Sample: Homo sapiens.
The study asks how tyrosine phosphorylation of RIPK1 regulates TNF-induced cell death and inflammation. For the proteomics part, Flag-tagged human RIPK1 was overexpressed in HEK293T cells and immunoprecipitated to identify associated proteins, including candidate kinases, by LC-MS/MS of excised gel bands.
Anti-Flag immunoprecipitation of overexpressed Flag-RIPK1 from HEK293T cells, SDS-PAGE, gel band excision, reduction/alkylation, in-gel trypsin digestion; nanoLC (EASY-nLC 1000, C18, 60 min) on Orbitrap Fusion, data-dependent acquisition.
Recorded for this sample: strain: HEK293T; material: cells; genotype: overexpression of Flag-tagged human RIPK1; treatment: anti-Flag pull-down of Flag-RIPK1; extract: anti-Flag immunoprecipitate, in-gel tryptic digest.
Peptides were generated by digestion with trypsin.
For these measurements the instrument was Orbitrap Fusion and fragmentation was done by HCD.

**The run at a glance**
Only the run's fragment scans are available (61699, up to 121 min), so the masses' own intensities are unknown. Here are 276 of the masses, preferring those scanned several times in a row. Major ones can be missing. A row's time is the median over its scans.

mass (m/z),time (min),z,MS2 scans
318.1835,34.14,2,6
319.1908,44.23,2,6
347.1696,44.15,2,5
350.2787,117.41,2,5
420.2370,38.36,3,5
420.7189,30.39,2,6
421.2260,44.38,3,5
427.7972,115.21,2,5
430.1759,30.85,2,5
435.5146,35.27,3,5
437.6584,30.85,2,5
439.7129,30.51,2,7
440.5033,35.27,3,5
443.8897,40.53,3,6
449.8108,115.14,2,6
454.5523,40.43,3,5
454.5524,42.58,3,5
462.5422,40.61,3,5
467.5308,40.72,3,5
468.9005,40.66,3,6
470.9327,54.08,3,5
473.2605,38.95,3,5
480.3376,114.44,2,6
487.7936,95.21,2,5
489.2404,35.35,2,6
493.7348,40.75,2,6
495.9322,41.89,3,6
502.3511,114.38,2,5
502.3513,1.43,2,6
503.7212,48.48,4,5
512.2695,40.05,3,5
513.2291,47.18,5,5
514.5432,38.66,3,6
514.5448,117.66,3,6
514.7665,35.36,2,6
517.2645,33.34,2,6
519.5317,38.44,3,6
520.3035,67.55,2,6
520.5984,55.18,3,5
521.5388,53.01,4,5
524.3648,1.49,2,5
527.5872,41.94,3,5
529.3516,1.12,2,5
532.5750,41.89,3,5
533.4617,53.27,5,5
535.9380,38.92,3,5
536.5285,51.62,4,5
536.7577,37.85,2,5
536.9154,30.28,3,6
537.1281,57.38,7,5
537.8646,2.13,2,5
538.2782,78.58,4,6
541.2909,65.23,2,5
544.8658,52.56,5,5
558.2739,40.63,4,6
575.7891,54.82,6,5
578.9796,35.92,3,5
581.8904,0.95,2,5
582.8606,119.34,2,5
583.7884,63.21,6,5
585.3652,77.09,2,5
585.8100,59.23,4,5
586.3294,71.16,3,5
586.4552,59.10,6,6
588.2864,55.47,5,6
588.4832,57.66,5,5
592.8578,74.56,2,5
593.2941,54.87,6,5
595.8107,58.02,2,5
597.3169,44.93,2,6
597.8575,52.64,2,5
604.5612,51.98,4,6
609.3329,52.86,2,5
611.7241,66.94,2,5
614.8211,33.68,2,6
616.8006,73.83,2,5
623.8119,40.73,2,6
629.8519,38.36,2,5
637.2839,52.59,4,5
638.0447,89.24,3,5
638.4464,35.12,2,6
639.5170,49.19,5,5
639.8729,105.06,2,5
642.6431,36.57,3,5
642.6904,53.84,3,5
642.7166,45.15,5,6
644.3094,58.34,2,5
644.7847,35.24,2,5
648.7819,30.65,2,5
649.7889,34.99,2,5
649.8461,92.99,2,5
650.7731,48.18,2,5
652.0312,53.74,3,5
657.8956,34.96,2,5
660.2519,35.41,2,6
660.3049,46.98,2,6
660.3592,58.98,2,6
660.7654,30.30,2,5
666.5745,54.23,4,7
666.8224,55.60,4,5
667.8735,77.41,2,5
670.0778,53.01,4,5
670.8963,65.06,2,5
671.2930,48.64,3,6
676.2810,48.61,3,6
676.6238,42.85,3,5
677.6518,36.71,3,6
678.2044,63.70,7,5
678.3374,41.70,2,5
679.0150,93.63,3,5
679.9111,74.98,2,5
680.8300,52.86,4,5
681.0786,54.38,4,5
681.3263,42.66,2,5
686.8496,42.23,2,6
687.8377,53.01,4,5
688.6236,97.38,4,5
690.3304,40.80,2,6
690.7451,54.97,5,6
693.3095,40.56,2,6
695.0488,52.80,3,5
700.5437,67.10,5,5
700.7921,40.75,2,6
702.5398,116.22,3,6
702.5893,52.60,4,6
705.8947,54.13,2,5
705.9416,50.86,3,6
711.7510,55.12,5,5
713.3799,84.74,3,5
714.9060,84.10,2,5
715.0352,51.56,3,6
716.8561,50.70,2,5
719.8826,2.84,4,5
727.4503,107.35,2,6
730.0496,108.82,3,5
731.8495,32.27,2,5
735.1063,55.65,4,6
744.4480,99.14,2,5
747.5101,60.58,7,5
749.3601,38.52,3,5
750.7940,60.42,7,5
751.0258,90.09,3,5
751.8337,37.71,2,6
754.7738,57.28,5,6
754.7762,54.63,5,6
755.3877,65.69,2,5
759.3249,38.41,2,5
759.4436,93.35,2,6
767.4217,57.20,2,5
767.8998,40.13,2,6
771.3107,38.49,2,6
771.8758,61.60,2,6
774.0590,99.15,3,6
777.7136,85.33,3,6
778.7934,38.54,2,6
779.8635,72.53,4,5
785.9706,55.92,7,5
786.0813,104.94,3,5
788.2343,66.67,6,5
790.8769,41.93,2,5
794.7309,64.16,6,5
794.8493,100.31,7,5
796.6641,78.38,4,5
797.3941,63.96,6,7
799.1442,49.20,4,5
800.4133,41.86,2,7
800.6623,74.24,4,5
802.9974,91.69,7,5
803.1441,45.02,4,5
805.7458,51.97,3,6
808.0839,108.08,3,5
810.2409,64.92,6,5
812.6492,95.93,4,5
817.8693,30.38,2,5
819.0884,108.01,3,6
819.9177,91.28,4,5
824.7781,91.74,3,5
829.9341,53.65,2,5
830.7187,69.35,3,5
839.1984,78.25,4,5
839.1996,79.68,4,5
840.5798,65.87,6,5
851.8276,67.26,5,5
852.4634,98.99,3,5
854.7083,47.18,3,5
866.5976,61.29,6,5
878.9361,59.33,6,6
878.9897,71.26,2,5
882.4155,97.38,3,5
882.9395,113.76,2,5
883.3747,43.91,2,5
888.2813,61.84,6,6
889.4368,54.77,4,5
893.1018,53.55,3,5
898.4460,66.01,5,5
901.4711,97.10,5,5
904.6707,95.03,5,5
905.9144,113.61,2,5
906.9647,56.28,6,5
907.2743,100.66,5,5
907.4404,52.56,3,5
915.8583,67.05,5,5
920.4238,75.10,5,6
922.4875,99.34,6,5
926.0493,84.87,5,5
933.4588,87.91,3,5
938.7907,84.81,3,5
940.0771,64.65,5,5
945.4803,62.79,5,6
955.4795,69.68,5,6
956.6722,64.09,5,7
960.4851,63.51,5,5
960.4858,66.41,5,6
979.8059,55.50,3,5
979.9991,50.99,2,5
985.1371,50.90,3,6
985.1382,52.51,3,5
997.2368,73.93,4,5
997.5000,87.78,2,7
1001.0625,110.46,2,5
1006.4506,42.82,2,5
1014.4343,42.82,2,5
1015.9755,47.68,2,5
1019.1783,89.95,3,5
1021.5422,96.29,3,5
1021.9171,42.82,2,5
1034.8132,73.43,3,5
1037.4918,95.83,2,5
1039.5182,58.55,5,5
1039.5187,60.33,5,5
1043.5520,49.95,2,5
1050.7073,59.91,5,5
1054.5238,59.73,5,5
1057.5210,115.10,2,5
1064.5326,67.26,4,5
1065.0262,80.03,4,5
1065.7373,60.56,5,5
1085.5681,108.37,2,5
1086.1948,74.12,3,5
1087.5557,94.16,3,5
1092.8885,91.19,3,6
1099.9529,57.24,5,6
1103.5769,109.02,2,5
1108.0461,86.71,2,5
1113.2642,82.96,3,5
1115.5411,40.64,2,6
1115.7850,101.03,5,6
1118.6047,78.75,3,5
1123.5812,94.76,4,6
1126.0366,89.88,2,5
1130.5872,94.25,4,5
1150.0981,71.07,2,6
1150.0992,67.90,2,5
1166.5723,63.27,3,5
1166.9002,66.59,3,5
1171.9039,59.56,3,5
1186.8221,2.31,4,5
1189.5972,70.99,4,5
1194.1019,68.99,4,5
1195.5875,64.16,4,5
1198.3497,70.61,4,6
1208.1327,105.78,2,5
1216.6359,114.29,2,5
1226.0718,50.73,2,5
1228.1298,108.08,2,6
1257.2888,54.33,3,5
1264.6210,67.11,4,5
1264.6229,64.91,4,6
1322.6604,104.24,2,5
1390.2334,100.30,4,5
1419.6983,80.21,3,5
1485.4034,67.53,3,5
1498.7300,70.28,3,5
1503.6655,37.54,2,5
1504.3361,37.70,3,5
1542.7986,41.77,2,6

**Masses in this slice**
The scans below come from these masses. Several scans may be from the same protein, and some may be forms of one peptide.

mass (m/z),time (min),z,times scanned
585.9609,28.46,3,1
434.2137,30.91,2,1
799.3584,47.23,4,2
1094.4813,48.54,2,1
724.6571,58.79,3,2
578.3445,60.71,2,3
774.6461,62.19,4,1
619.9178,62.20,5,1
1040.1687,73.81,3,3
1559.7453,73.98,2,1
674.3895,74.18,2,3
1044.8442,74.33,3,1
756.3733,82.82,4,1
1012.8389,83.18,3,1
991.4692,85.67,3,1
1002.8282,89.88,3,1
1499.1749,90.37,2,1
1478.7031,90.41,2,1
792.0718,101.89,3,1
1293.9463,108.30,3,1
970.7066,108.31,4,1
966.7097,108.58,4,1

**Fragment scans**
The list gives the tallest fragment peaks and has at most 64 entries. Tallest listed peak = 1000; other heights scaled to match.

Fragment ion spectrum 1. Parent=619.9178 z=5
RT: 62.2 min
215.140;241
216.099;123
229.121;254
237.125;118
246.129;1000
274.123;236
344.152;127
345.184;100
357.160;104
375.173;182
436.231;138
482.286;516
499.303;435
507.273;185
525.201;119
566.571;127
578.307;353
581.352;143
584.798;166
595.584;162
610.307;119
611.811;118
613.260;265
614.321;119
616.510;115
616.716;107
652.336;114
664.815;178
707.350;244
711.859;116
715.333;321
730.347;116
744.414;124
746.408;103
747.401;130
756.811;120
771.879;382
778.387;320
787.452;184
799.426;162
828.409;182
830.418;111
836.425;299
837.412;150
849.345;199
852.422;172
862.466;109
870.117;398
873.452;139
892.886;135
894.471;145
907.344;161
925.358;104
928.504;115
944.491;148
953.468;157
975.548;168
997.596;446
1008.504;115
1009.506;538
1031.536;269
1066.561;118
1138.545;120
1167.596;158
Fragment assignments:
y4	482.286
y5	581.352
y6	744.414
y7	873.452
y8	944.491
y9	1031.536
y10(2+)	584.798
y11(2+)	664.815
y12(2+)	715.333
y13(2+)	771.879
y14(2+)	828.409
y22(3+)	836.425
y23(3+)	870.117
b2	274.123
b3	375.173
b3-18	357.160
b11-18(2+)	611.811
b13-18(2+)	711.859
a2	246.129
precursor-17(5+)	616.510
precursor-17(5+) isotope	616.716
Hits:
#1 C[Carbamidomethyl]LTLTPRPATEAELLTC[Carbamidomethyl]HSAEYVGHLR (99%)
From: Protein deacetylase HDAC6 (HDAC6, Q9UBN7)

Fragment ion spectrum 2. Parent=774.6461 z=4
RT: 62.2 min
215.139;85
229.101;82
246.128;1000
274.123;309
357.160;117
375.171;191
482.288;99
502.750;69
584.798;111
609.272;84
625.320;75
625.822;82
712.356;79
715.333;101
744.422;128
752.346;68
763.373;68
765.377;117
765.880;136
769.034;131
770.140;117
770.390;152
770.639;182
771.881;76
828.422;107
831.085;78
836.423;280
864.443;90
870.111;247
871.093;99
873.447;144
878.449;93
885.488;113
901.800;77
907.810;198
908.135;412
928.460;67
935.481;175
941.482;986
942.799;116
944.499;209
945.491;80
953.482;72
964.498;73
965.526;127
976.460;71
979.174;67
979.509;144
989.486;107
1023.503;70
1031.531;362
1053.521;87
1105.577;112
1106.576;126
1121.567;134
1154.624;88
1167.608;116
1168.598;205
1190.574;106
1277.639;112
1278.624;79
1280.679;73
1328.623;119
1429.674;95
The same neutral mass as scan 1, at another charge and at about the same time. Recurring here: scan 1's y8, y9, y10(2+), y12(2+), y13(2+), y14(2+), y22(3+) and y23(3+).
Fragment assignments:
y4	482.288
y6	744.422
y7	873.447
y8	944.499
y9	1031.531
y10	1168.598
y10(2+)	584.798
y11	1328.623
y12	1429.674
y12(2+)	715.333
y13(2+)	771.881
y14(2+)	828.422
y16(2+)	928.460
y22(3+)	836.423
y23(3+)	870.111
y24(3+)	907.810
y25(3+)	941.482
y26(3+)	979.174
b2	274.123
b3	375.171
b17(2+)	964.498
y13-17(2+)	763.373
b3-18	357.160
b13-17(2+)	712.356
a2	246.128
precursor-18(4+)	770.140
precursor-17(4+)	770.390
LT internal	215.139
precursor-17(4+) isotope	770.639
y26(3+) isotope	979.509
Hits:
#1 C[Carbamidomethyl]LTLTPRPATEAELLTC[Carbamidomethyl]HSAEYVGHLR (99%)
From: Protein deacetylase HDAC6 (HDAC6, Q9UBN7)

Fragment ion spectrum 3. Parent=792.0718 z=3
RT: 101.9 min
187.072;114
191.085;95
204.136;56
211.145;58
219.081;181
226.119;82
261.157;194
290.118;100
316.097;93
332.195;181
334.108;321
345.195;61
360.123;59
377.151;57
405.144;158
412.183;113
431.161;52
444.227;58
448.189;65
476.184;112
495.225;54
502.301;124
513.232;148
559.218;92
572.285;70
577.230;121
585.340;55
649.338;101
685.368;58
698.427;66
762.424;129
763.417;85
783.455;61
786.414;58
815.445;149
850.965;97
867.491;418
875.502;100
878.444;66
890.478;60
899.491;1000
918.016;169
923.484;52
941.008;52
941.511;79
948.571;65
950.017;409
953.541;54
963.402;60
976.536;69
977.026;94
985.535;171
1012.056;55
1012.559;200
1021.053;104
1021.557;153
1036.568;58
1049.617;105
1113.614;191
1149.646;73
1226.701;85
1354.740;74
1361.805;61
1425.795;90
Fragment assignments:
y2	204.136
y3	261.157
y4	332.195
y6	502.301
y7	649.338
y8	762.424
y9	875.502
y10	1012.559
y11	1113.614
y12	1226.701
y14	1425.795
y16(2+)	815.445
y17(2+)	850.965
y18(2+)	899.491
y19(2+)	950.017
y20(2+)	985.535
y21(2+)	1021.053
b2	187.072
b3	334.108
b4	405.144
b5	476.184
b6	577.230
y7-64	585.340
y8-64	698.427
y10-64	948.571
y11-64	1049.617
y14-64	1361.805
y18-64(2+)	867.491
y18-18(2+)	890.478
y19-64(2+)	918.016
y19-18(2+)	941.008
y19-17(2+)	941.511
y20-64(2+)	953.541
y20-18(2+)	976.536
y20-17(2+)	977.026
y21-18(2+)	1012.056
b3-18	316.097
b5-64	412.183
b6-64	513.232
b6-18	559.218
a4	377.151
a5	448.189
M[Oxidation]A-28 internal	191.085
M[Oxidation]A internal	219.081
PAG internal	226.119
M[Oxidation]AA internal	290.118
PAGFA internal	444.227
PAGFAQ internal	572.285
y21(2+) isotope	1021.557
Hits:
#1 GEM[Oxidation]AATPAGFAQLTHLLM[Oxidation]GLAGGK (99%)
From: Protein deacetylase HDAC6 (HDAC6, Q9UBN7)

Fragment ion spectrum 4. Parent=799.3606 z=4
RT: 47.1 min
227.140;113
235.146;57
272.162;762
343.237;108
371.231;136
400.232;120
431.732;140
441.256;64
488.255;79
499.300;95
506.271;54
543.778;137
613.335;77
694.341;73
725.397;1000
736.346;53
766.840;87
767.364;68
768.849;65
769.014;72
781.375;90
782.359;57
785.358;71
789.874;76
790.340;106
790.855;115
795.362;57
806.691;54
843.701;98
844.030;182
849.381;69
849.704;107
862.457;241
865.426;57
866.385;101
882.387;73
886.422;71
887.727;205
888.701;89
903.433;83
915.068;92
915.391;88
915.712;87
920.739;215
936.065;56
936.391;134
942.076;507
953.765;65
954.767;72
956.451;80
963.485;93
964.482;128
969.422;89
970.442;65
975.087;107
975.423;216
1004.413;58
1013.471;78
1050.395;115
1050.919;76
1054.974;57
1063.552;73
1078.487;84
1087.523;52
Fragment assignments:
y3	400.232
y4	499.300
y6	725.397
y7	862.457
y7(2+)	431.732
y9(2+)	543.778
y11(2+)	694.341
y15(2+)	956.451
y16(2+)	1013.471
y19(3+)	806.691
y20(3+)	849.381
y21(3+)	887.727
y22(3+)	942.076
y23(3+)	975.087
b3	272.162
b4	371.231
y17-17(2+)	1078.487
a4	343.237
y23(3+) isotope	975.423
Hits:
#1 TGLVYDQNMM[Oxidation]NHC[Carbamidomethyl]NLWDSHHPEVPQR (50%)
#2 TGLVYDQNM[Oxidation]MNHC[Carbamidomethyl]NLWDSHHPEVPQR (45%)
From: Protein deacetylase HDAC6 (HDAC6, Q9UBN7)

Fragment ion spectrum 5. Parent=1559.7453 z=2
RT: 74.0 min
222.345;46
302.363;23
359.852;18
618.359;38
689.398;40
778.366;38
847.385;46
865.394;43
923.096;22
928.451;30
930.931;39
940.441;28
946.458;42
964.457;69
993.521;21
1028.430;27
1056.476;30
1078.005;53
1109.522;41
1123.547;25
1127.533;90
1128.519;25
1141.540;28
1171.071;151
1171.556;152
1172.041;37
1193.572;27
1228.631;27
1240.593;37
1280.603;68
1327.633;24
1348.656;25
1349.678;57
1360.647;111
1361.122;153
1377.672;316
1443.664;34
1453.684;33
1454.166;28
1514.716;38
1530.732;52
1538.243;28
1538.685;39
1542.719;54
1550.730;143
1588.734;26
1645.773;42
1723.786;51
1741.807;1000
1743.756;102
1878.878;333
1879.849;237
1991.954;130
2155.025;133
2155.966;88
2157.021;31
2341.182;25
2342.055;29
Fragment assignments:
y6	618.359
y7	689.398
y11	1193.572
y12	1280.603
y13	1443.664
y14	1530.732
y16	1741.807
y17	1878.878
y18	1991.954
y19	2155.025
y19(2+)	1078.005
y21(2+)	1171.071
y24(2+)	1360.647
y26(2+)	1453.684
b7	778.366
b8	865.394
b9	964.457
b10	1127.533
b11	1240.593
b12	1377.672
b14	1588.734
y16-18	1723.786
y17-18(2+)	930.931
b8-18	847.385
b9-18	946.458
b10-18	1109.522
a12	1349.678
precursor-18(2+)	1550.730
Hits:
#1 VLADTYDSVYLHPNSYSC[Carbamidomethyl]AC[Carbamidomethyl]LASGSVLR (99%)
From: Protein deacetylase HDAC6 (HDAC6, Q9UBN7)

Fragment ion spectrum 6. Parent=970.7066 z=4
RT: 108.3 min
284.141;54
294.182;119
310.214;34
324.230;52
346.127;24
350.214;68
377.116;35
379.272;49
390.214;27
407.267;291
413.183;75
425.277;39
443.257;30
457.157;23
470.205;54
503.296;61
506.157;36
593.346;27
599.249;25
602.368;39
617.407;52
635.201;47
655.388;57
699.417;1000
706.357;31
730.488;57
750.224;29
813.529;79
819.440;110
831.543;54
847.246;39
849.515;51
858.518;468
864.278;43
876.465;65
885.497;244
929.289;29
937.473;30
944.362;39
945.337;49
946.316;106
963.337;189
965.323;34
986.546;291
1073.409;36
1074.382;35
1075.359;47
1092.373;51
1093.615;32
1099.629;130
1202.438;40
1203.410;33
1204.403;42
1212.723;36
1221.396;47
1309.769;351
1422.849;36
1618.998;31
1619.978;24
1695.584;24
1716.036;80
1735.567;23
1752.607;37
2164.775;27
Fragment assignments:
y3	390.214
y4	503.296
y5	602.368
y6	699.417
y6(2+)	350.214
y7	885.497
y7(2+)	443.257
y8	986.546
y9	1099.629
y10	1212.723
y11	1309.769
y11(2+)	655.388
y12	1422.849
y14	1618.998
y15	1716.036
y15(2+)	858.518
b3	377.116
b4	506.157
b5	635.201
b6	750.224
b7	864.278
b8	963.337
b9	1092.373
b14	1695.584
b15	1752.607
b18	2164.775
y15-18(2+)	849.515
b7-17	847.246
b8-18	945.337
b8-17	946.316
b9-18	1074.382
b9-17	1075.359
b10-18	1203.410
b10-17	1204.403
b15-17	1735.567
PW internal	284.141
PPV internal	294.182
PVL internal	310.214
LPI internal	324.230
EES internal	346.127
PPVL internal	407.267
PWE internal	413.183
PILT internal	425.277
EGPW internal	470.205
PPVLPI internal	617.407
PWEPPV internal	706.357
Hits:
#1 DNM[Oxidation]EEDNVEESEEEGPWEPPVLPILTWPVLQSR (99%)
From: Protein deacetylase HDAC6 (HDAC6, Q9UBN7)

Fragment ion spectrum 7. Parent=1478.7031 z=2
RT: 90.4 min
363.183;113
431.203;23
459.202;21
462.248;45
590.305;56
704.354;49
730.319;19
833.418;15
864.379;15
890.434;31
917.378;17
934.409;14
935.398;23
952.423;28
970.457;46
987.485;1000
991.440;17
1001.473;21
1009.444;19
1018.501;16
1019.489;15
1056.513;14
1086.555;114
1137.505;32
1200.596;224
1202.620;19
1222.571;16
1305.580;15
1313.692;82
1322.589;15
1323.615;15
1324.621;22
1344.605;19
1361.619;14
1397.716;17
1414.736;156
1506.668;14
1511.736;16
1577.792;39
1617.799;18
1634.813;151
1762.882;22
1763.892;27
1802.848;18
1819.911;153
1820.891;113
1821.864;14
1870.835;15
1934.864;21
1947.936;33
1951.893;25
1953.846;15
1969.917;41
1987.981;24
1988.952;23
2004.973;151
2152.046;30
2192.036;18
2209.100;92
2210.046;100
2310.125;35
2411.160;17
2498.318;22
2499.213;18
Fragment assignments:
y3	363.183
y4	462.248
y5	590.305
y6	704.354
y7	890.434
y8	987.485
y9	1086.555
y10	1200.596
y11	1313.692
y12	1414.736
y13	1577.792
y14	1634.813
y15	1762.882
y16	1819.911
y17	1947.936
y18	2004.973
y19	2152.046
y20	2209.100
y21	2310.125
y22	2411.160
b4	459.202
b9	952.423
b10	1009.444
b11	1137.505
b13	1322.589
b18	1870.835
b19	1969.917
y8-17	970.457
y12-17	1397.716
y14-17	1617.799
y16-17	1802.848
y18-17	1987.981
y20-17	2192.036
b7-18	730.319
b9-18	934.409
b9-17	935.398
b10-18	991.440
b19-18	1951.893
a4	431.203
y15 isotope	1763.892
Hits:
#1 ASNWSTTGFGQGQGYTINVPWNQVGMR (99%)
From: Protein deacetylase HDAC6 (HDAC6, Q9UBN7)

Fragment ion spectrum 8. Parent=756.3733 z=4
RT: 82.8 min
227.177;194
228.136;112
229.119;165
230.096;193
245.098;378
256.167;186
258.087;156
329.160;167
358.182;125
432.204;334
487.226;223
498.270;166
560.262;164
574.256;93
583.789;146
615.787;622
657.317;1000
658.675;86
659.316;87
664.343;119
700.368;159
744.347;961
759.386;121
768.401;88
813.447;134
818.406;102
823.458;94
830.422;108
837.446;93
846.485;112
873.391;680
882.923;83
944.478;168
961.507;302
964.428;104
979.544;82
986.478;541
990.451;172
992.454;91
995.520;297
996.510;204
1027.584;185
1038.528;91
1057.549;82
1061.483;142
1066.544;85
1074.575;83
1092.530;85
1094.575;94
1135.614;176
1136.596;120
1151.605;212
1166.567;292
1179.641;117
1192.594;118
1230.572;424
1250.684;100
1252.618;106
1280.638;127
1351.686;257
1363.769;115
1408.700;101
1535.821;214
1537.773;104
Fragment assignments:
y3	432.204
y5	560.262
y6	657.317
y6(2+)	329.160
y7	744.347
y8	873.391
y9	986.478
y11	1230.572
y11(2+)	615.787
b3	256.167
b13	1250.684
b14	1363.769
b16	1535.821
b16(2+)	768.401
y11-64	1166.567
y11-64(2+)	583.789
b21-18(2+)	1066.544
LL internal	227.177
PM[Oxidation] internal	245.098
PM[Oxidation]L internal	358.182
PM[Oxidation]LE internal	487.226
PM[Oxidation]LES internal	574.256
Hits:
#1 ALAEGVSASLHTLLGDPC[Carbamidomethyl]PM[Oxidation]LESPGAPC[Carbamidomethyl]R (90%)
From: Protein deacetylase HDAC6 (HDAC6, Q9UBN7)

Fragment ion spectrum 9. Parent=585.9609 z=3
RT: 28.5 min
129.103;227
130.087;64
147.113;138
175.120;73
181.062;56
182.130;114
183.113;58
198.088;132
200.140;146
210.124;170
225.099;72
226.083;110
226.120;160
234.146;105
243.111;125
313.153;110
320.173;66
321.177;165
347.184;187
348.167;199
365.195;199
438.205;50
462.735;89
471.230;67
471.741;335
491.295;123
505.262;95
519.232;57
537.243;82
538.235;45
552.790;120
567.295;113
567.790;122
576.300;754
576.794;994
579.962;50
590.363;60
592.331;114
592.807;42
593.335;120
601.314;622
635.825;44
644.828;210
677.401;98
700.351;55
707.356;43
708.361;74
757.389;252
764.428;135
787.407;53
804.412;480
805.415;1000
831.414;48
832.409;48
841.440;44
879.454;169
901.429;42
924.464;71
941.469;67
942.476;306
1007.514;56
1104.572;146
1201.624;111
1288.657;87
Fragment assignments:
y1	175.120
y4	491.295
y5	590.363
y6	677.401
y7	764.428
y8	879.454
y9	1007.514
y10	1104.572
y10(2+)	552.790
y11	1201.624
y11(2+)	601.314
y12	1288.657
y12(2+)	644.828
y14(2+)	757.389
y14(3+)	505.262
b2	243.111
y11-17(2+)	592.807
y12-18(2+)	635.825
y13-17(2+)	700.351
y15-18(2+)	805.415
b2-18	225.099
b2-17	226.083
b5-18	537.243
b5-17	538.235
precursor-18(3+)	579.962
PQS internal	313.153
Hits:
#1 QNPQSPPQDSSVTSKR (99%)
From: Protein deacetylase HDAC6 (HDAC6, Q9UBN7)
Probable second peptide in the scan: QVHPDTGISSK (2+, m/z 584.80): y1 147.113, y2 234.146, y3 321.177, b3 365.195, y6 592.331, y7 707.356, y8 804.412, y9 941.469

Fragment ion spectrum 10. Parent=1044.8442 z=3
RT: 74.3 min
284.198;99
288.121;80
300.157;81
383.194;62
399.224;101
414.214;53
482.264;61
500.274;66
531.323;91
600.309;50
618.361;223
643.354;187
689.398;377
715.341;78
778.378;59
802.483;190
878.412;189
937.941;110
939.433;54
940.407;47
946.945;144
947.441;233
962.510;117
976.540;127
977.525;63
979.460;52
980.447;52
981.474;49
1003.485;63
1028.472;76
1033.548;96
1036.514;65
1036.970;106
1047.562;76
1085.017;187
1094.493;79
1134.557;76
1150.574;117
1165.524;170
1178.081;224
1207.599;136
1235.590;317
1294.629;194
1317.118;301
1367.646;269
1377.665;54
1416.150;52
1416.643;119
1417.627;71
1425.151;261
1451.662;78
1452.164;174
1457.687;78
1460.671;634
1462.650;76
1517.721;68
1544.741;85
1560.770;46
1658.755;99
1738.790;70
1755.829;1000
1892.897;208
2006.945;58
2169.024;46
Against scan 5, the neutral mass is about 14.03 Da heavier. The peaks in common include scan 5's b12, y6 and y7. Shifted by that mass: scan 5's y11 to 1207.599, y12 to 1294.629, y13 to 1457.687, y14 to 1544.741, y16 to 1755.829.
Fragment assignments:
y5	531.323
y6	618.361
y7	689.398
y8	802.483
y9	962.510
y10	1033.548
y11	1207.599
y12	1294.629
y13	1457.687
y14	1544.741
y15	1658.755
y16	1755.829
y16(2+)	878.412
y17	1892.897
y17(2+)	946.945
y18(2+)	1003.485
y19	2169.024
y19(2+)	1085.017
y20(2+)	1134.557
y21(2+)	1178.081
y22(2+)	1235.590
y23(2+)	1317.118
y24(2+)	1367.646
y25(2+)	1425.151
y26(2+)	1460.671
b3	284.198
b4	399.224
b5	500.274
b12	1377.665
y16-17	1738.790
y17-18(2+)	937.941
y25-18(2+)	1416.150
y25-17(2+)	1416.643
y26-18(2+)	1451.662
y26-17(2+)	1452.164
b5-18	482.264
ADT internal	288.121
LAD internal	300.157
YLH internal	414.214
y17(2+) isotope	947.441
Hits:
#1 VLADTYDSVYLHPNSYSC[Propionamide]AC[Carbamidomethyl]LASGSVLR (90%)
From: Protein deacetylase HDAC6 (HDAC6, Q9UBN7)

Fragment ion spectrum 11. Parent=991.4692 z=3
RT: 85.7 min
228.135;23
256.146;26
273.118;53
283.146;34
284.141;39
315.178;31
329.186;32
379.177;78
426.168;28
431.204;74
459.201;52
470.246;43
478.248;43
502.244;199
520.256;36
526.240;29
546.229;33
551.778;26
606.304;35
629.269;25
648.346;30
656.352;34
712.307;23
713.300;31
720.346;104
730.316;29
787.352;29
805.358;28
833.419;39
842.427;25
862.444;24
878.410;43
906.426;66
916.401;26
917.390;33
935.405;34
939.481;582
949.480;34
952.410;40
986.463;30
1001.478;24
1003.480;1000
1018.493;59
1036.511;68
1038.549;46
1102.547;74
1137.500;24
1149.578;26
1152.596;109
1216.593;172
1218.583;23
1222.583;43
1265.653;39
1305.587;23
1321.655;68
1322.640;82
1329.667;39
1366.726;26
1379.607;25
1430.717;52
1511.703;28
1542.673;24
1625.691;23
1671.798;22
Against scan 7, the neutral mass is about 15.99 Da heavier. Shared peaks include scan 7's b4, b9 and b11. Moved by the same mass: that scan's y3 to 379.177, y4 to 478.248, y5 to 606.304, y6 to 720.346, y7 to 906.426.
Fragment assignments:
y3	379.177
y4	478.248
y5	606.304
y6	720.346
y7	906.426
y8	1003.480
y8(2+)	502.244
y9	1102.547
y9(2+)	551.778
y10	1216.593
y11	1329.667
y12	1430.717
b3	273.118
b4	459.201
b5	546.229
b8	805.358
b9	952.410
b11	1137.500
b14	1379.607
b15	1542.673
y3-64	315.178
y6-64	656.352
y7-64	842.427
y8-64	939.481
y8-17	986.463
y8-64(2+)	470.246
y9-64	1038.549
y10-64	1152.596
y12-64	1366.726
b6-18	629.269
b7-18	730.316
b8-18	787.352
b9-17	935.405
b16-18	1625.691
a4	431.204
IN internal	228.135
PW-28 internal	256.146
PW internal	284.141
TIN internal	329.186
PWNQ internal	526.240
Hits:
#1 ASNWSTTGFGQGQGYTINVPWNQVGM[Oxidation]R (99%)
From: Protein deacetylase HDAC6 (HDAC6, Q9UBN7)

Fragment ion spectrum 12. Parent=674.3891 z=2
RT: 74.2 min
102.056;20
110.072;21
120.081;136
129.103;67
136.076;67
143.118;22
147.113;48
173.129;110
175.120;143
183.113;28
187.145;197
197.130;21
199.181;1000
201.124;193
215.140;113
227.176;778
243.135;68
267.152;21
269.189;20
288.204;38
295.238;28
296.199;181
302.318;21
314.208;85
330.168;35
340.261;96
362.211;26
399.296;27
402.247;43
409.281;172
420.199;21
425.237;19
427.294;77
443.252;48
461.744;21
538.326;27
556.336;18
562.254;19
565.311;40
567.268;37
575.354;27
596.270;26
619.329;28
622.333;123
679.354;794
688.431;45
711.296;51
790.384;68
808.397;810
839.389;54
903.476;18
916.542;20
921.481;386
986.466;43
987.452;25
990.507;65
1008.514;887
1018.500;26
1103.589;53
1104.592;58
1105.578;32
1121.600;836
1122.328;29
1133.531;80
Fragment assignments:
y1	175.120
y2	288.204
y3	402.247
y4	565.311
y5	622.333
y6	679.354
y7	808.397
y8	921.481
y9	1008.514
y10	1121.600
b2	227.176
b3	340.261
b4	427.294
y7-18	790.384
y8-18	903.476
y9-18	990.507
y10-18	1103.589
b4-18	409.281
a2	199.181
a4	399.296
LS-28 internal	173.129
LS-18 internal	183.113
LS internal	201.124
LE internal	243.135
ILS-18 internal	296.199
ILS internal	314.208
SLE internal	330.168
LSLE internal	443.252
imm(E)	102.056
imm(Y)	136.076
y10-18 isotope	1104.592
Hits:
#1 LILSLEGGYNLR (99%)
From: Protein deacetylase HDAC6 (HDAC6, Q9UBN7)
Probable second peptide in the scan: TIFFKDDGNYK (2+, m/z 674.34): y1 147.113, b2 215.140, b3 362.211, y5 596.270, y6 711.296, y7 839.389, y8 986.466, y9 1133.531

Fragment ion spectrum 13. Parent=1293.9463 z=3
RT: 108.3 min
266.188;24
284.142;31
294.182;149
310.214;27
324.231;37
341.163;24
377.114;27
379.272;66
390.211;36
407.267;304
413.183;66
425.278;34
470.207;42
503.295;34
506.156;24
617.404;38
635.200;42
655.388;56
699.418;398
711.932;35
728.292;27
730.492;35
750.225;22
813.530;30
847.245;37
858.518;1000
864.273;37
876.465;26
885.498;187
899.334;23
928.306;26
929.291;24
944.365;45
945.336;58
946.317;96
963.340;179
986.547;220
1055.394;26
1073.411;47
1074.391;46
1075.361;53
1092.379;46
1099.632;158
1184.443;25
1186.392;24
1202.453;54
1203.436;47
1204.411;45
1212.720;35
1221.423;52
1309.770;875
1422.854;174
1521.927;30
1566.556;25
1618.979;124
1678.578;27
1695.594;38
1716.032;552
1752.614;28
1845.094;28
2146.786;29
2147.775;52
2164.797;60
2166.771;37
Same neutral mass as scan 6, at another charge and at about the same time. Recurring here: that scan's y9, y10, y11, y11(2+), y12, y14, y15 and y15(2+).
Fragment assignments:
y3	390.211
y4	503.295
y6	699.418
y7	885.498
y8	986.547
y9	1099.632
y10	1212.720
y11	1309.770
y11(2+)	655.388
y12	1422.854
y12(2+)	711.932
y13	1521.927
y14	1618.979
y15	1716.032
y15(2+)	858.518
b3	377.114
b4	506.156
b5	635.200
b6	750.225
b7	864.273
b8	963.340
b9	1092.379
b10	1221.423
b13	1566.556
b14	1695.594
b15	1752.614
b18	2164.797
b7-17	847.245
b8-18	945.336
b8-17	946.317
b9-17	1075.361
b10-17	1204.411
b14-17	1678.578
b18-18	2146.786
b18-17	2147.775
PW internal	284.142
PPV internal	294.182
PVL internal	310.214
LPI internal	324.231
GPW internal	341.163
PPVL internal	407.267
PWE internal	413.183
PILT internal	425.278
EGPW internal	470.207
PPVLPI internal	617.404
Hits:
#1 DNM[Oxidation]EEDNVEESEEEGPWEPPVLPILTWPVLQSR (99%)
From: Protein deacetylase HDAC6 (HDAC6, Q9UBN7)

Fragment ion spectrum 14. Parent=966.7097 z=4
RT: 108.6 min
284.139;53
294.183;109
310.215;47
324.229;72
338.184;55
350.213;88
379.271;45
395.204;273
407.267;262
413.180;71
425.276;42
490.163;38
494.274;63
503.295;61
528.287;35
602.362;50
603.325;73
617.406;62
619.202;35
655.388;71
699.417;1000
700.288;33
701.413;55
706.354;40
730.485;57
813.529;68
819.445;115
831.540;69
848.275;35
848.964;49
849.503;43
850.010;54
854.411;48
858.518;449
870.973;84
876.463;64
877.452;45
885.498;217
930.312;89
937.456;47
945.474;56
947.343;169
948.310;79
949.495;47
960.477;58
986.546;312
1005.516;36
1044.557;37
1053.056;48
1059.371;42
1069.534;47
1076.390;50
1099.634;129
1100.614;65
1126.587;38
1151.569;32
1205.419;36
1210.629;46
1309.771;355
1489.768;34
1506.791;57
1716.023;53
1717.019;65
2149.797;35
Relative to scan 6, this peptide measures about 15.99 Da lighter. Recurring here: that scan's y6(2+), y7, y8, y9, y11, y11(2+), y15 and y15(2+). Moved by the same mass: scan 6's b4 to 490.163, b5 to 619.202, b7 to 848.275, b8 to 947.343, b9 to 1076.390.
Fragment assignments:
y4	503.295
y5	602.362
y6	699.417
y6(2+)	350.213
y7	885.498
y8	986.546
y9	1099.634
y11	1309.771
y11(2+)	655.388
y15	1716.023
y15(2+)	858.518
b4	490.163
b5	619.202
b7	848.275
b8	947.343
b9	1076.390
b10	1205.419
y15-18(2+)	849.503
y15-17(2+)	850.010
b8-17	930.312
b9-17	1059.371
PW internal	284.139
PPV internal	294.183
PVL internal	310.215
LPI internal	324.229
PPVL internal	407.267
PILT internal	425.276
PPVLPI internal	617.406
PWEPPV internal	706.354
y15 isotope	1717.019
Hits:
#1 DNMEEDNVEESEEEGPWEPPVLPILTWPVLQSR (90%)
From: Protein deacetylase HDAC6 (HDAC6, Q9UBN7)

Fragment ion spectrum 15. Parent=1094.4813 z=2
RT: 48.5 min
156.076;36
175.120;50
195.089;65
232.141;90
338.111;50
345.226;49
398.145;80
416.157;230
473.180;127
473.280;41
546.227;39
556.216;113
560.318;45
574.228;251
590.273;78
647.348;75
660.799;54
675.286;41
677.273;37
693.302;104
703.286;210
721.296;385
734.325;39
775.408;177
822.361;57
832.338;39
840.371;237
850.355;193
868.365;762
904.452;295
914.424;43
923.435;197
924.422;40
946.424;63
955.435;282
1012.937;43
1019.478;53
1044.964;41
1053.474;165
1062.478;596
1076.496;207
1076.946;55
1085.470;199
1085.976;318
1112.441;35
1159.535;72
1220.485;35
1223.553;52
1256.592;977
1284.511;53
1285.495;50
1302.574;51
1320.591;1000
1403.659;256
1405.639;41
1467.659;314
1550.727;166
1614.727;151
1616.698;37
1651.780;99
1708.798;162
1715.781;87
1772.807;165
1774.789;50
Fragment assignments:
y1	175.120
y2	232.141
y3	345.226
y4	473.280
y5	560.318
y6	647.348
y8	775.408
y9	904.452
y10	1019.478
y11	1076.496
y13	1320.591
y13(2+)	660.799
y14	1467.659
y15	1614.727
y16	1715.781
y17	1772.807
y18(2+)	955.435
y19(2+)	1012.937
b3	416.157
b4	473.180
b5	574.228
b6	721.296
b7	868.365
b11	1284.511
y12-64	1159.535
y13-64	1256.592
y13-18	1302.574
y14-64	1403.659
y15-64	1550.727
y16-64	1651.780
y17-64	1708.798
y18-64(2+)	923.435
y18-18(2+)	946.424
b3-18	398.145
b5-18	556.216
b6-18	703.286
b7-18	850.355
a6	693.302
a7	840.371
precursor-64(2+)	1062.478
precursor-18(2+)	1085.470
HG internal	195.089
precursor-18(2+) isotope	1085.976
Hits:
#1 YDHGTFFPM[Oxidation]GDEGASSQIGR (99%)
From: Protein deacetylase HDAC6 (HDAC6, Q9UBN7)

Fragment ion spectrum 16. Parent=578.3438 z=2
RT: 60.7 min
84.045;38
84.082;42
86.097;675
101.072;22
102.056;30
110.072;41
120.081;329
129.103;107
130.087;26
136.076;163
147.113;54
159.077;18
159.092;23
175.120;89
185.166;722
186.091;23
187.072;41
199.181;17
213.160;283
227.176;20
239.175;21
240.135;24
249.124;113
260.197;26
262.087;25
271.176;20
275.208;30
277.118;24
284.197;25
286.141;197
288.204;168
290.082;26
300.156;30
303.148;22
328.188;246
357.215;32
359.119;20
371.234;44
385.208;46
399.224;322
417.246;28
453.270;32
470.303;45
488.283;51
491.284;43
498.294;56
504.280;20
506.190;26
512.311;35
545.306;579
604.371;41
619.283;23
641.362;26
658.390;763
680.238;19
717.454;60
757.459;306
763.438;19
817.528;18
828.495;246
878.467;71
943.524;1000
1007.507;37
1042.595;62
Fragment assignments:
y1	175.120
y2	288.204
y3	417.246
y4	488.283
y5	545.306
y6	658.390
y7	757.459
y8	828.495
y9	943.524
y10	1042.595
b2	213.160
b3	328.188
b4	399.224
b5	498.294
y2-17	271.176
y6-17	641.362
a2	185.166
a5	470.303
DA-28 internal	159.077
DA internal	187.072
AVL internal	284.197
VDA internal	286.141
VDAV internal	385.208
imm(E-18)	84.045
imm(L/I)	86.097
imm(E)	102.056
Hits:
#1 LVDAVLGAEIR (99%)
From: Protein deacetylase HDAC6 (HDAC6, Q9UBN7)
Probable second peptide in the scan: C[Carbamidomethyl]EFQDAYVLLSEKK (3+, m/z 577.29): y1 147.113, y2 275.208, b2 290.082, y4 491.284, y5 604.371, b5 680.238, y6 717.454

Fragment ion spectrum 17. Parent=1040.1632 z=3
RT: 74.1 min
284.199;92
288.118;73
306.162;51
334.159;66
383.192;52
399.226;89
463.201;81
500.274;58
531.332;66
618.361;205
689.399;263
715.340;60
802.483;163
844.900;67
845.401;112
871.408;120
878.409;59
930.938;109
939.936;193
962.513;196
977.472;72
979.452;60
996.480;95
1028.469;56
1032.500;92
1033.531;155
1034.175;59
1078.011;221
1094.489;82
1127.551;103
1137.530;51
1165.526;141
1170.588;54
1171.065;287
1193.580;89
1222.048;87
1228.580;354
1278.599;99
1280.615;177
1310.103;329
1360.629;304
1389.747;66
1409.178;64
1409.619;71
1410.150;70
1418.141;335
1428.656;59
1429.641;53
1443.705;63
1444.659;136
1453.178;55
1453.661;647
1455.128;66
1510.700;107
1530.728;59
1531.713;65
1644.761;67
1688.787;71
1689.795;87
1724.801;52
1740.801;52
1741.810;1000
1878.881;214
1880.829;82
Same neutral mass as scan 5, in a different charge state and at about the same time. Shared peaks include scan 5's y12, y14, y16, y17, y19(2+), y21(2+), y24(2+) and y26(2+).
Fragment assignments:
y5	531.332
y6	618.361
y7	689.399
y8	802.483
y9	962.513
y11	1193.580
y12	1280.615
y14	1530.728
y15	1644.761
y16	1741.810
y16(2+)	871.408
y17	1878.881
y17(2+)	939.936
y18(2+)	996.480
y19(2+)	1078.011
y20(2+)	1127.551
y21(2+)	1171.065
y22(2+)	1228.580
y23(2+)	1310.103
y24(2+)	1360.629
y25(2+)	1418.141
y26(2+)	1453.661
b3	284.199
b4	399.226
b5	500.274
y16-17	1724.801
y17-18(2+)	930.938
y25-17(2+)	1409.619
y26-18(2+)	1444.659
precursor-18(3+)	1034.175
ADT internal	288.118
Hits:
#1 VLADTYDSVYLHPNSYSC[Carbamidomethyl]AC[Carbamidomethyl]LASGSVLR (99%)
From: Protein deacetylase HDAC6 (HDAC6, Q9UBN7)

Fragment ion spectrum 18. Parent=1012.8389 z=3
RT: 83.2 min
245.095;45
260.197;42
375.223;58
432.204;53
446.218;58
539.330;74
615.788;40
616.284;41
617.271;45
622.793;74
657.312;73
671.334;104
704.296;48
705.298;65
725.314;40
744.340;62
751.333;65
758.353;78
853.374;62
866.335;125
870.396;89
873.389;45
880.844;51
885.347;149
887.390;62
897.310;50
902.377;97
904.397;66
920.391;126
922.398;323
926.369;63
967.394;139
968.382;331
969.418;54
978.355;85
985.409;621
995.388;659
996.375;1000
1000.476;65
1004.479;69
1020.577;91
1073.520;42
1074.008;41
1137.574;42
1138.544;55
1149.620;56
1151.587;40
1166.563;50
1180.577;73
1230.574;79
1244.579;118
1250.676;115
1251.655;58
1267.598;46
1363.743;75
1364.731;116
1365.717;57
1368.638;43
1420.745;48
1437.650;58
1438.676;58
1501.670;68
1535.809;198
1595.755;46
Fragment assignments:
y3	432.204
y6	657.312
y7	744.340
y8	887.390
y9	1000.476
y11	1244.579
y11(2+)	622.793
y13	1501.670
y13(2+)	751.333
b12	1137.574
b13	1250.676
b14	1363.743
b16	1535.809
b25(2+)	1267.598
y11-64	1180.577
y13-64	1437.650
Hits:
#1 ALAEGVSASLHTLLGDPC[Carbamidomethyl]PM[Oxidation]LE[Methyl]SPGAPC[Carbamidomethyl]R (35%)
#2 something unlisted (65%)
From: Protein deacetylase HDAC6 (HDAC6, Q9UBN7), if the peptide is right

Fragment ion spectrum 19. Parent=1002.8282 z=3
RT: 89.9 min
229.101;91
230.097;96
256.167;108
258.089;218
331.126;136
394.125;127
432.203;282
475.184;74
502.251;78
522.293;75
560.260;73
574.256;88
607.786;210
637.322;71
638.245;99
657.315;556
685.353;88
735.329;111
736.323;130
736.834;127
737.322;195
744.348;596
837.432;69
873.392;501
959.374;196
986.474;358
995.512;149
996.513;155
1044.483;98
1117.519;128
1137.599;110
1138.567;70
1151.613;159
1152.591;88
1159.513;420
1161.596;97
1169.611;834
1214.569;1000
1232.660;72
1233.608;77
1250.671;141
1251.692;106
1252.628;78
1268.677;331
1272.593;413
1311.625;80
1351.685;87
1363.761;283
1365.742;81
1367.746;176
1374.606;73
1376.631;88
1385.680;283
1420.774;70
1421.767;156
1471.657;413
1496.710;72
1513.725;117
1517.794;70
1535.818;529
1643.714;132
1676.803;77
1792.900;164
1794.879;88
Relative to scan 8, the neutral mass is about 16.00 Da lighter. Shared peaks include that scan's b14, b16, y3, y5, y6, y7, y8 and y9. Shifted by that mass, divided by the ion's charge: that scan's y11 to 1214.569, y11(2+) to 607.786.
Fragment assignments:
y3	432.203
y5	560.260
y6	657.315
y7	744.348
y8	873.392
y9	986.474
y10	1117.519
y11	1214.569
y11(2+)	607.786
y12	1374.606
y13	1471.657
y13(2+)	736.323
y15	1643.714
y25(2+)	1311.625
b3	256.167
b12	1137.599
b13	1250.671
b14	1363.761
b15	1420.774
b16	1535.818
b18	1792.900
b25(2+)	1252.628
b13-18	1232.660
b16-18	1517.794
PM internal	229.101
PC[Carbamidomethyl]-28 internal	230.097
PC[Carbamidomethyl] internal	258.089
Hits:
#1 ALAEGVSASLHTLLGDPC[Carbamidomethyl]PMLESPGAPC[Carbamidomethyl]R (99%)
From: Protein deacetylase HDAC6 (HDAC6, Q9UBN7)
Probable second peptide in the scan: YDDMLVVPIIENTPEEK (2+, m/z 1003.00): b3 394.125, y4 502.251, b6 737.322, y10 1169.611, y11 1268.677, y12 1367.746

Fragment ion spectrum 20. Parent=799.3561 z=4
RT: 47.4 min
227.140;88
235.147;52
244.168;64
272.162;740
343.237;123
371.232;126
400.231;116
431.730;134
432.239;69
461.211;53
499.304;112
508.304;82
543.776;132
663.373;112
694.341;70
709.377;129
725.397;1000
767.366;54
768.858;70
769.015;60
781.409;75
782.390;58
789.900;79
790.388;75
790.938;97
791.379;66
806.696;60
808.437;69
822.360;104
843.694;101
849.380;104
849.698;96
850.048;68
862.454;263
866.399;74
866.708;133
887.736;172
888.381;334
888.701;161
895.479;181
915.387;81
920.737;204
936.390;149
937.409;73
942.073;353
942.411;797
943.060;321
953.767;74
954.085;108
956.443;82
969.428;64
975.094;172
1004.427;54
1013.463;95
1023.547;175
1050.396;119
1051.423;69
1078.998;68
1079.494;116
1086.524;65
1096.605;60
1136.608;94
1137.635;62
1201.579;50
Fragment assignments:
y3	400.231
y4	499.304
y6	725.397
y7	862.454
y7(2+)	431.730
y9	1086.524
y9(2+)	543.776
y10	1201.579
y11(2+)	694.341
y15(2+)	956.443
y16(2+)	1013.463
y17(2+)	1078.998
y19(3+)	806.696
y20(3+)	849.380
y22(3+)	942.073
y23(3+)	975.094
b3	272.162
b4	371.232
a3	244.168
a4	343.237
y22(3+) isotope	942.411
y17(2+) isotope	1079.494
Hits:
#1 TGLVYDQNM[Oxidation]MNHC[Carbamidomethyl]NLWDSHHPEVPQR (70%)
#2 TGLVYDQNMM[Oxidation]NHC[Carbamidomethyl]NLWDSHHPEVPQR (30%)
From: Protein deacetylase HDAC6 (HDAC6, Q9UBN7)

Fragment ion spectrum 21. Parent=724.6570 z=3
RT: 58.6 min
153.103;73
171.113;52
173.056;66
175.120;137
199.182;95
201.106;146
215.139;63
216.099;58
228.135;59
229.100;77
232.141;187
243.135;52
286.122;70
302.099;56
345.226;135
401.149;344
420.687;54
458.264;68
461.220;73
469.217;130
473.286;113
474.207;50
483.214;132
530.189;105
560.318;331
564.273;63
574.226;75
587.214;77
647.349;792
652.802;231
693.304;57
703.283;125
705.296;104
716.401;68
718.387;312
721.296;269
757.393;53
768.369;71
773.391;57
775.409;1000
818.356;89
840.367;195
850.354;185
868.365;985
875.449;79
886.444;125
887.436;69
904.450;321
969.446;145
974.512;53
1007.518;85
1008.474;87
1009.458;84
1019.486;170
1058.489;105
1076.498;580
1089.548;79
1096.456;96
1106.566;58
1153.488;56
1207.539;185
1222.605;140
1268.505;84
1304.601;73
Against scan 15, this peptide measures about 16.00 Da lighter. The peaks in common include scan 15's y3, y4, y5, y6, y8, y9, y10 and y11. Shifted by that mass, divided by the ion's charge: scan 15's b11 to 1268.505, y13 to 1304.601, y13(2+) to 652.802.
Fragment assignments:
y1	175.120
y2	232.141
y3	345.226
y4	473.286
y5	560.318
y6	647.349
y7	718.387
y8	775.409
y9	904.450
y10	1019.486
y11	1076.498
y12	1207.539
y13	1304.601
y13(2+)	652.802
b5	574.226
b6	721.296
b7	868.365
b8(2+)	483.214
b9	1096.456
b10	1153.488
b11	1268.505
y8-18	757.393
y9-18	886.444
y11-18	1058.489
b6-18	703.283
b8-18(2+)	474.207
a6	693.304
a7	840.367
IG internal	171.113
GD internal	173.056
PM-28 internal	201.106
SQ internal	216.099
PM internal	229.100
PMG internal	286.122
GDE internal	302.099
PMGD internal	401.149
PMGDEG internal	587.214
Hits:
#1 YDHGTFFPMGDEGASSQIGR (99%)
From: Protein deacetylase HDAC6 (HDAC6, Q9UBN7)

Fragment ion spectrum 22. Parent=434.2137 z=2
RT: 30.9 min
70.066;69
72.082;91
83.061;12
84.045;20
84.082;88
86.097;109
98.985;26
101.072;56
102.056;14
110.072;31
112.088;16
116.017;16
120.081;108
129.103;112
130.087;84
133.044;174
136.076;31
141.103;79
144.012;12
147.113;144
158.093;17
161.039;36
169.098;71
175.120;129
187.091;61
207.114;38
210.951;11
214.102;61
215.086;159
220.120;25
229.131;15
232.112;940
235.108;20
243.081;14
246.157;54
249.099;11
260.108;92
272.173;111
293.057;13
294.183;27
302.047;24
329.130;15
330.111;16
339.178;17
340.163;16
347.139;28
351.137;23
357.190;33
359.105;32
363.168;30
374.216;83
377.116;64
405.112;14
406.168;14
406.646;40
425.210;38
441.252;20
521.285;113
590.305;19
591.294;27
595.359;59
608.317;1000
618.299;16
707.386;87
Fragment assignments:
y1	175.120
y2	246.157
y3	374.216
y4	521.285
y5	608.317
y6	707.386
b2	260.108
b3	347.139
y1-17	158.093
y2-17	229.131
y3-17	357.190
y5-18	590.305
y5-17	591.294
b3-18	329.130
a1	133.044
a2	232.112
precursor-18(2+)	425.210
SF-28 internal	207.114
SF internal	235.108
SFQ internal	363.168
imm(V)	72.082
imm(Q-17)	84.045
imm(Q)	101.072
imm(R-17)	112.088
imm(F)	120.081
Hits:
#1 C[Carbamidomethyl]VSFQAR (99%)
From: Protein deacetylase HDAC6 (HDAC6, Q9UBN7)

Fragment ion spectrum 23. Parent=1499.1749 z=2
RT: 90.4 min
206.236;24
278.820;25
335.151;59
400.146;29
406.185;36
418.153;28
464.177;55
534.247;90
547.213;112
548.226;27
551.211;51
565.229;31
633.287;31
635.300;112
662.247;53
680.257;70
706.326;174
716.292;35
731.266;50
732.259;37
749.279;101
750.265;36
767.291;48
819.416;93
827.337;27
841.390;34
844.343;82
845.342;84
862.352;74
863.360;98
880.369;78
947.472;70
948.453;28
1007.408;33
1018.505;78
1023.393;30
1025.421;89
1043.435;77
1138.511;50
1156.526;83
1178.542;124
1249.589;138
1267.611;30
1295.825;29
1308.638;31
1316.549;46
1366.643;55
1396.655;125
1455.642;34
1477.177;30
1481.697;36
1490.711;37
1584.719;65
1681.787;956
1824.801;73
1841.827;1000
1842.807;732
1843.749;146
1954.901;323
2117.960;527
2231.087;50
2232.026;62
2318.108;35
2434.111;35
Fragment assignments:
y2	335.151
y3	406.185
y5	534.247
y6	635.300
y7	706.326
y8	819.416
y9	947.472
y10	1018.505
y11	1178.542
y12	1249.589
y13	1396.655
y15	1584.719
y16	1681.787
y16(2+)	841.390
y17	1841.827
y18	1954.901
y19	2117.960
y21	2318.108
b4	418.153
b5	565.229
b6	680.257
b7	767.291
b8	880.369
b9	1043.435
b10	1156.526
b11	1316.549
y17-17	1824.801
b4-18	400.146
b5-18	547.213
b6-18	662.247
b7-18	749.279
b7-17	750.265
b8-18	862.352
b9-18	1025.421
b10-18	1138.511
SNFD internal	464.177
Hits:
#1 ESSNFDSIYIC[Carbamidomethyl]PSTFAC[Carbamidomethyl]AQLATGAAC[Carbamidomethyl]R (99%)
From: Protein deacetylase HDAC6 (HDAC6, Q9UBN7)

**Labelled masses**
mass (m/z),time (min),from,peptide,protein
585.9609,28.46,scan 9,QNPQSPPQDSSVTSKR,HDAC6
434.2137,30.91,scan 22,C[Carbamidomethyl]VSFQAR,HDAC6
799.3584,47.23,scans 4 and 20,TGLVYDQNM[Oxidation]MNHC[Carbamidomethyl]NLWDSHHPEVPQR (site uncertain),HDAC6
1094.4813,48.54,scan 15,YDHGTFFPM[Oxidation]GDEGASSQIGR,HDAC6
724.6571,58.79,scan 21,YDHGTFFPMGDEGASSQIGR,HDAC6
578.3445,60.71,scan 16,LVDAVLGAEIR,HDAC6
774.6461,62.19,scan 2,C[Carbamidomethyl]LTLTPRPATEAELLTC[Carbamidomethyl]HSAEYVGHLR,HDAC6
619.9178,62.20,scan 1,C[Carbamidomethyl]LTLTPRPATEAELLTC[Carbamidomethyl]HSAEYVGHLR,HDAC6
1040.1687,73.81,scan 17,VLADTYDSVYLHPNSYSC[Carbamidomethyl]AC[Carbamidomethyl]LASGSVLR,HDAC6
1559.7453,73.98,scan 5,VLADTYDSVYLHPNSYSC[Carbamidomethyl]AC[Carbamidomethyl]LASGSVLR,HDAC6
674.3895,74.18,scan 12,LILSLEGGYNLR,HDAC6
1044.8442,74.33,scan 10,VLADTYDSVYLHPNSYSC[Propionamide]AC[Carbamidomethyl]LASGSVLR,HDAC6
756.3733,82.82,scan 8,ALAEGVSASLHTLLGDPC[Carbamidomethyl]PM[Oxidation]LESPGAPC[Carbamidomethyl]R,HDAC6
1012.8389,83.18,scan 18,ALAEGVSASLHTLLGDPC[Carbamidomethyl]PM[Oxidation]LE[Methyl]SPGAPC[Carbamidomethyl]R (only a guess),"HDAC6, if the peptide is right"
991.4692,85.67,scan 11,ASNWSTTGFGQGQGYTINVPWNQVGM[Oxidation]R,HDAC6
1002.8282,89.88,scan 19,ALAEGVSASLHTLLGDPC[Carbamidomethyl]PMLESPGAPC[Carbamidomethyl]R,HDAC6
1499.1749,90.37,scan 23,ESSNFDSIYIC[Carbamidomethyl]PSTFAC[Carbamidomethyl]AQLATGAAC[Carbamidomethyl]R,HDAC6
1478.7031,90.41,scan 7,ASNWSTTGFGQGQGYTINVPWNQVGMR,HDAC6
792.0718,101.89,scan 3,GEM[Oxidation]AATPAGFAQLTHLLM[Oxidation]GLAGGK,HDAC6
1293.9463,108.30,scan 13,DNM[Oxidation]EEDNVEESEEEGPWEPPVLPILTWPVLQSR,HDAC6
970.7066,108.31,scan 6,DNM[Oxidation]EEDNVEESEEEGPWEPPVLPILTWPVLQSR,HDAC6
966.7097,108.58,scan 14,DNMEEDNVEESEEEGPWEPPVLPILTWPVLQSR,HDAC6

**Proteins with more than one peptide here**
- Scans 1, 2, 3, 4, 5, 6, 7, 8, 9, 10, 11, 12, 13, 14, 15, 16, 17, 19, 20, 21, 22 and 23: 13 peptides of Protein deacetylase HDAC6 (HDAC6, Q9UBN7). These scans cover residues 18-33, 128-134, 166-204, 289-315, 354-418, 448-506, 523-549, 562-588 and 674-693 of its 1215 residues. Scan 18 may belong here too.